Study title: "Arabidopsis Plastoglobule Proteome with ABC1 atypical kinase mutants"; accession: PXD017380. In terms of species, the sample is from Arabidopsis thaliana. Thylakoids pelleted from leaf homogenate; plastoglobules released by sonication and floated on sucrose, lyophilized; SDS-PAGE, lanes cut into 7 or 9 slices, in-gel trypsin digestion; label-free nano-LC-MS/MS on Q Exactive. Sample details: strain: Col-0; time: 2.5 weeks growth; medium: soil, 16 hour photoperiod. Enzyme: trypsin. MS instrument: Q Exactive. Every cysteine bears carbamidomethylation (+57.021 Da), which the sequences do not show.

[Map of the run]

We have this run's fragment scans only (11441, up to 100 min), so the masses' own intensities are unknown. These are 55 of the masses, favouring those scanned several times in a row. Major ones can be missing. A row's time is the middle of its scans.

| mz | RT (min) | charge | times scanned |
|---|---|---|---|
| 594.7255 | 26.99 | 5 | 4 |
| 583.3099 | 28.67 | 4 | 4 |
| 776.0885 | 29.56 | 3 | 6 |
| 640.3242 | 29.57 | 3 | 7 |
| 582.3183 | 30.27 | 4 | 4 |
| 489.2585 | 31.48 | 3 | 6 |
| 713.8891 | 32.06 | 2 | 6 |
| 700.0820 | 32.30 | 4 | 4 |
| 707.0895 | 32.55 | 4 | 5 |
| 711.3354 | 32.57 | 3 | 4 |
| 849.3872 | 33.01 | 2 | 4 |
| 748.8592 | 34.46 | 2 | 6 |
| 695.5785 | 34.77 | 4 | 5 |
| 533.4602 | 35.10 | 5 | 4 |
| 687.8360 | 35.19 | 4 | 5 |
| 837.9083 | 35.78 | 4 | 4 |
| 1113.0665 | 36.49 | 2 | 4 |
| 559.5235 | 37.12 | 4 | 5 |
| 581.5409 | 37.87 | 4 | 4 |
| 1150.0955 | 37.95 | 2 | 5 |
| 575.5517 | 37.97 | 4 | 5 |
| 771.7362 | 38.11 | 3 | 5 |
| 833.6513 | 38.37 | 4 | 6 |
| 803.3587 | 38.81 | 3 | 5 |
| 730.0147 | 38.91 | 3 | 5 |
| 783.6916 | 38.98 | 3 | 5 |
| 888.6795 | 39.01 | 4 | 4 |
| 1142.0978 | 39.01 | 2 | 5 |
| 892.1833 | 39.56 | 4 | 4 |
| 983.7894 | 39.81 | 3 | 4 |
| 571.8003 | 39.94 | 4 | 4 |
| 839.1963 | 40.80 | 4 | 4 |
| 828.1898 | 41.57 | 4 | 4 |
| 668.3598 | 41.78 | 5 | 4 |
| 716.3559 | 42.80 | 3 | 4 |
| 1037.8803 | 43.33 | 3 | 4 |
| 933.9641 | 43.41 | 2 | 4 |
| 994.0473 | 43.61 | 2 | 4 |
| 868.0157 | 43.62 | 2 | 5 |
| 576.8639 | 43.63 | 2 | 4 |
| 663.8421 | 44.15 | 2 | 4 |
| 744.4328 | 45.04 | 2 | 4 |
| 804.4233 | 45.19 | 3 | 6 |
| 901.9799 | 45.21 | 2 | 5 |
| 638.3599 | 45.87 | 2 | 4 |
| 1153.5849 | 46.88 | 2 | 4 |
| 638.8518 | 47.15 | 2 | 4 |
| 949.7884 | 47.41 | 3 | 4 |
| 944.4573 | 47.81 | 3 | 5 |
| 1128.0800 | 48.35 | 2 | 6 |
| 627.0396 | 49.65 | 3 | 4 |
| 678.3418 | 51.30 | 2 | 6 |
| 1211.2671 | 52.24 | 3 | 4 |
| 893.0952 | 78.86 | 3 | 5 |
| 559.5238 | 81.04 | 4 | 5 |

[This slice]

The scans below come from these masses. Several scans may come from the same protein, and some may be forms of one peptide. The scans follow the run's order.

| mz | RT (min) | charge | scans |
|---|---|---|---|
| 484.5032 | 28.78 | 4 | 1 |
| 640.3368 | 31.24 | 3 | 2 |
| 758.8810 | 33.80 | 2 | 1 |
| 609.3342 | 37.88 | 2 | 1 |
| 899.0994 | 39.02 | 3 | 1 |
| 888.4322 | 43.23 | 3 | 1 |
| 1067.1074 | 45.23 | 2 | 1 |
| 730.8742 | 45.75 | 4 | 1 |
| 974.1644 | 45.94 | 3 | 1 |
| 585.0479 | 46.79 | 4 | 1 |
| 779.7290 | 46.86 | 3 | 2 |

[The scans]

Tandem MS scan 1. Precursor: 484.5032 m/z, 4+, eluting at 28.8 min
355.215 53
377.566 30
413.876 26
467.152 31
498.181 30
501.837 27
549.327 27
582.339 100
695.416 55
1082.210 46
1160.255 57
Leading candidate: M(ox)QAMTKPTYTAIVQHAK, 0.30 / MQAM(ox)TKPTYTAIVQHAK, 0.25
Positional isomers that this scan does not fully resolve.
Interpreted peaks under the best match: y3 at 355.215, y5 at 582.339, y6 at 695.416

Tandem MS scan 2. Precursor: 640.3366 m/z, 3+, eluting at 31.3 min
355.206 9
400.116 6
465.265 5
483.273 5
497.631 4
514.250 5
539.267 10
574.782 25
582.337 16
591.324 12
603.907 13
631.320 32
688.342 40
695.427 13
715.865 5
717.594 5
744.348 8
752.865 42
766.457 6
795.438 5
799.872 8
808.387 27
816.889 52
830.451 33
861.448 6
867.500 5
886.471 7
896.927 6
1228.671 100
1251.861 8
Leading candidate: MQAMTKPTYTAIVQHAK, 0.99
Interpreted peaks: y3 at 355.206, y4 at 483.273, y5 at 582.337, y6 at 695.427, y7 at 766.457, y15++ at 830.451, y8 at 867.500, y11 at 1228.671

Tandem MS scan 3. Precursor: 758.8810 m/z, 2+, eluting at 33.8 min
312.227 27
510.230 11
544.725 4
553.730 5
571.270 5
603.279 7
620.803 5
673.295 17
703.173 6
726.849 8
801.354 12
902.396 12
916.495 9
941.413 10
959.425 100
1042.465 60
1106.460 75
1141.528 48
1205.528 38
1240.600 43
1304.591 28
Leading candidate: LVVVM(ox)GTQYYDGR, 0.99
Interpreted peaks: b3 at 312.227, y4 at 510.230, y9-H2O++ at 544.725, y9++ at 553.730, y5 at 673.295, y6 at 801.354, y7 at 902.396, y8-H2O at 941.413, y8 at 959.425, y9-CH4SO at 1042.465, y9 at 1106.460, y10-CH4SO at 1141.528, y10 at 1205.528, y11-CH4SO at 1240.600, y11 at 1304.591

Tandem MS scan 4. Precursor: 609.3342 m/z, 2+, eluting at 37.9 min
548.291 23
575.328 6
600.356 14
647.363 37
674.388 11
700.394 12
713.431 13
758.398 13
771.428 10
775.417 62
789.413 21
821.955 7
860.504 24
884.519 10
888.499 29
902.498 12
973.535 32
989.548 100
Leading candidate: EVTLQVMLER, 0.99
Interpreted peaks: y4 at 548.291, y5 at 647.363, y6-NH3 at 758.398, y6 at 775.417, y7 at 888.499, y8 at 989.548

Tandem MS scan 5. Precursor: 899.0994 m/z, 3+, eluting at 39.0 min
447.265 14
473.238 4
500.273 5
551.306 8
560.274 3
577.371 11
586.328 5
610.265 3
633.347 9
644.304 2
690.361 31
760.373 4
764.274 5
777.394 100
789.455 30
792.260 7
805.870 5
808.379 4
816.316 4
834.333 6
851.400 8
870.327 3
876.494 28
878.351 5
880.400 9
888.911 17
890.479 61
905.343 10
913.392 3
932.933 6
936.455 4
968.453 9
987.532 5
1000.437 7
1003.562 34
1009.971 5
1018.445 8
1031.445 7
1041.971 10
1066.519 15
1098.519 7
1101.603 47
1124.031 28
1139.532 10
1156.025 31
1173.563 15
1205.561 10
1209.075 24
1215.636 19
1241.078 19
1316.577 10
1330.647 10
Leading candidate: LTAVDLM(ox)AYSHM(ox)DNPQSPDFLLGK, 0.99
Interpreted peaks: int PDFL at 473.238, b5 at 500.273, y10++ at 551.306, y5 at 577.371, int PDFLL at 586.328, y7 at 789.455, y15++ at 851.400, y8 at 876.494, y16++ at 932.933, y17-CH4SO++ at 936.455, y17++ at 968.453, y9-NH3 at 987.532, y18-CH4SO++ at 1009.971, y18++ at 1041.971, y19-CH4SO++ at 1066.519, y19++ at 1098.519, y10 at 1101.603, y20-CH4SO++ at 1124.031, y20++ at 1156.025, y21-CH4SO++ at 1173.563, y21++ at 1205.561, y22-CH4SO++ at 1209.075, y11 at 1215.636, y22++ at 1241.078

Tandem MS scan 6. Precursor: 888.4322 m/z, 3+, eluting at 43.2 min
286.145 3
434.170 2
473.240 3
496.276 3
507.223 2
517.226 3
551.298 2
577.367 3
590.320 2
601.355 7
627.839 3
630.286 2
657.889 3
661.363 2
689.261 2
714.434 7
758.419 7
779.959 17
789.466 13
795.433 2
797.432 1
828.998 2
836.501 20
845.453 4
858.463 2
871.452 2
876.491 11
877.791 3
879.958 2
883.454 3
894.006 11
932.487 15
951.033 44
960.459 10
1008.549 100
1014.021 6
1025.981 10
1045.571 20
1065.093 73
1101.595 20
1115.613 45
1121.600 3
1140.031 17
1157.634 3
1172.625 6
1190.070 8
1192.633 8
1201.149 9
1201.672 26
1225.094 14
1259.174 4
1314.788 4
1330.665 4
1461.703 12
Against scan 5, the neutral mass is about 32.00 Da lighter. The peaks in common include that scan's y5, y7, y8, y10 and y10++. Shifted by that mass, divided by the ion's charge: that scan's y18++ to 1025.981, y20++ to 1140.031, y22++ to 1225.094.
Leading candidate: LTAVDLMAYSHMDNPQSPDFLLGK, 0.90
Interpreted peaks: y10++ at 551.298, y5 at 577.367, y7 at 789.466, b8-H2O at 797.432, y8-H2O at 858.463, y8 at 876.491, y17++ at 960.459, y18++ at 1025.981, y10 at 1101.595, y20++ at 1140.031, y22++ at 1225.094, y12 at 1330.665, y13 at 1461.703

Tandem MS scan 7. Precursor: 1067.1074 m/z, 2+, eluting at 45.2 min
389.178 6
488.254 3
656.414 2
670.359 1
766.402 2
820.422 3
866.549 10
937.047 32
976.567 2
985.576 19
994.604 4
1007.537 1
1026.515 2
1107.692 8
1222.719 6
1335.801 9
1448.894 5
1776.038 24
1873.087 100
Leading candidate: YPPPTELLDLQPLPVTALR, 0.99
Interpreted peaks: y6 at 656.414, y8 at 866.549, y17++ at 937.047, y18-H2O++ at 976.567, y18++ at 985.576, y9 at 994.604, b9 at 1026.515, y10 at 1107.692, y11 at 1222.719, y12 at 1335.801, y13 at 1448.894, y16 at 1776.038, y17 at 1873.087

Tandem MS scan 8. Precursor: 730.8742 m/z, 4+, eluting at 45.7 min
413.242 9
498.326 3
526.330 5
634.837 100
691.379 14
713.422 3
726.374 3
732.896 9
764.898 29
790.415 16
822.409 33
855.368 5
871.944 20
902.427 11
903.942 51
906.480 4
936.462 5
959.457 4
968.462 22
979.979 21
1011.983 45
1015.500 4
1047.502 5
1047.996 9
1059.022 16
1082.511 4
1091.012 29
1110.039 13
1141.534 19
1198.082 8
Leading candidate: GLLEILTSASEYDM(ox)IPIRPGEEDTVR, 0.99
Interpreted peaks: b4 at 413.242, b5 at 526.330, y11++ at 634.837, y12++ at 691.379, precursor-H2O++++ at 726.374, y13-CH4SO++ at 732.896, y13++ at 764.898, y14-CH4SO++ at 790.415, y14++ at 822.409, y15-CH4SO++ at 871.944, y8 at 902.427, y15++ at 903.942, y16-CH4SO++ at 936.462, y16-H2O++ at 959.457, y16++ at 968.462, y17-CH4SO++ at 979.979, y17++ at 1011.983, y18-CH4SO++ at 1015.500, y18++ at 1047.502, y18++ iso1 at 1047.996, y19-CH4SO++ at 1059.022, y19-NH3++ at 1082.511, y19++ at 1091.012, y20++ at 1141.534, y21++ at 1198.082

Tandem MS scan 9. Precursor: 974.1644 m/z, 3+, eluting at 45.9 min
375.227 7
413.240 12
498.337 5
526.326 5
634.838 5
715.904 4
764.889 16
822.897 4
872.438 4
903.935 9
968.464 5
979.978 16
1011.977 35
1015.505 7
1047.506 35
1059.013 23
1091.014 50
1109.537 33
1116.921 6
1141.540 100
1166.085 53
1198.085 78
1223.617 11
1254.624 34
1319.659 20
The same neutral mass as scan 8, in a different charge state and at about the same time. Recurring here: scan 8's y13++, y15++, y16++, y17++, y18++, y19++, y20++ and y21++.
Leading candidate: GLLEILTSASEYDM(ox)IPIRPGEEDTVR, 0.90
Interpreted peaks: b4 at 413.240, b5 at 526.326, y11++ at 634.838, y13++ at 764.889, y15++ at 903.935, y16++ at 968.464, y17-CH4SO++ at 979.978, y17++ at 1011.977, y18-CH4SO++ at 1015.505, y18++ at 1047.506, y19-CH4SO++ at 1059.013, y19++ at 1091.014, y20-CH4SO++ at 1109.537, y20++ at 1141.540, y21-CH4SO++ at 1166.085, y21++ at 1198.085, y22++ at 1254.624

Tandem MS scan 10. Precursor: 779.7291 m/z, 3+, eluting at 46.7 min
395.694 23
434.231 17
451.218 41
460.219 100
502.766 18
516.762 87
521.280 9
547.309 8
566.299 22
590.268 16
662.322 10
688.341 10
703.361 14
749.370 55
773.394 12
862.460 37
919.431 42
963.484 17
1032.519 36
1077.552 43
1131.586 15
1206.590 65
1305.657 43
Leading candidate: HLSDHLSELVENTLSDLEASK, 0.99
Interpreted peaks: b7++ at 395.694, y4 at 434.231, b8-H2O++ at 451.218, b8++ at 460.219, b9++ at 516.762, y5 at 547.309, b10++ at 566.299, b5 at 590.268, b6 at 703.361, y7 at 749.370, y8 at 862.460, b8 at 919.431, y9 at 963.484, b9 at 1032.519, y10 at 1077.552, b10 at 1131.586, y11 at 1206.590, y12 at 1305.657

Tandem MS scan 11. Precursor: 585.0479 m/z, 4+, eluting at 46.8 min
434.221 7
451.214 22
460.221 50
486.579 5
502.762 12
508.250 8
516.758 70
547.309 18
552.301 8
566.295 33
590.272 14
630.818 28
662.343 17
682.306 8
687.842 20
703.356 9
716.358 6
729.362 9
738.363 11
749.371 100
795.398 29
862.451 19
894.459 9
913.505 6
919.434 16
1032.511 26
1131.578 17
Same neutral mass as scan 10, in a different charge state and at about the same time. The peaks in common include scan 10's b9, b9++, b10, b10++, y4, y5, y7 and y8.
Leading candidate: HLSDHLSELVENTLSDLEASK, 0.99
Interpreted peaks: y4 at 434.221, b8-H2O++ at 451.214, b8++ at 460.221, b9++ at 516.758, y5 at 547.309, b10++ at 566.295, b5 at 590.272, b11++ at 630.818, y6 at 662.343, b12++ at 687.842, b6 at 703.356, b13-H2O++ at 729.362, b13++ at 738.363, y7 at 749.371, y8 at 862.451, b8 at 919.434, b9 at 1032.511, b10 at 1131.578

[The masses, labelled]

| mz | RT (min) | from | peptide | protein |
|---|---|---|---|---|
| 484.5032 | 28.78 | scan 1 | M(ox)QAMTKPTYTAIVQHAK (only a guess) | BRR2A (or a close relative), if the peptide is right |
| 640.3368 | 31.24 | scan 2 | MQAMTKPTYTAIVQHAK | BRR2A (or a close relative) |
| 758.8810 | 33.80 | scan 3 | LVVVM(ox)GTQYYDGR | BRR2A |
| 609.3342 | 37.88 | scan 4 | EVTLQVMLER | BRR2A |
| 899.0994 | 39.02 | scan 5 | LTAVDLM(ox)AYSHM(ox)DNPQSPDFLLGK | BRR2A |
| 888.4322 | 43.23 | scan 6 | LTAVDLMAYSHMDNPQSPDFLLGK | BRR2A |
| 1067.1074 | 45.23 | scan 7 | YPPPTELLDLQPLPVTALR | BRR2A |
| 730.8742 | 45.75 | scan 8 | GLLEILTSASEYDM(ox)IPIRPGEEDTVR | BRR2A |
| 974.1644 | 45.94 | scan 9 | GLLEILTSASEYDM(ox)IPIRPGEEDTVR | BRR2A |
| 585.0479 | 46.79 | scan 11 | HLSDHLSELVENTLSDLEASK | BRR2A |
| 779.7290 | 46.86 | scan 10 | HLSDHLSELVENTLSDLEASK | BRR2A |

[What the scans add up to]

- Scans 2, 3, 4, 5, 6, 7, 8, 9, 10 and 11: 7 peptides of DExH-box ATP-dependent RNA helicase DExH12 (BRR2A, Q9SYP1). These scans cover residues 1319-1337, 1564-1580, 1597-1620, 1687-1699, 1807-1827, 1871-1896 and 2064-2073 of its 2171 residues. 1 of the peptides could also come from a close relative. Scan 1 may belong here too.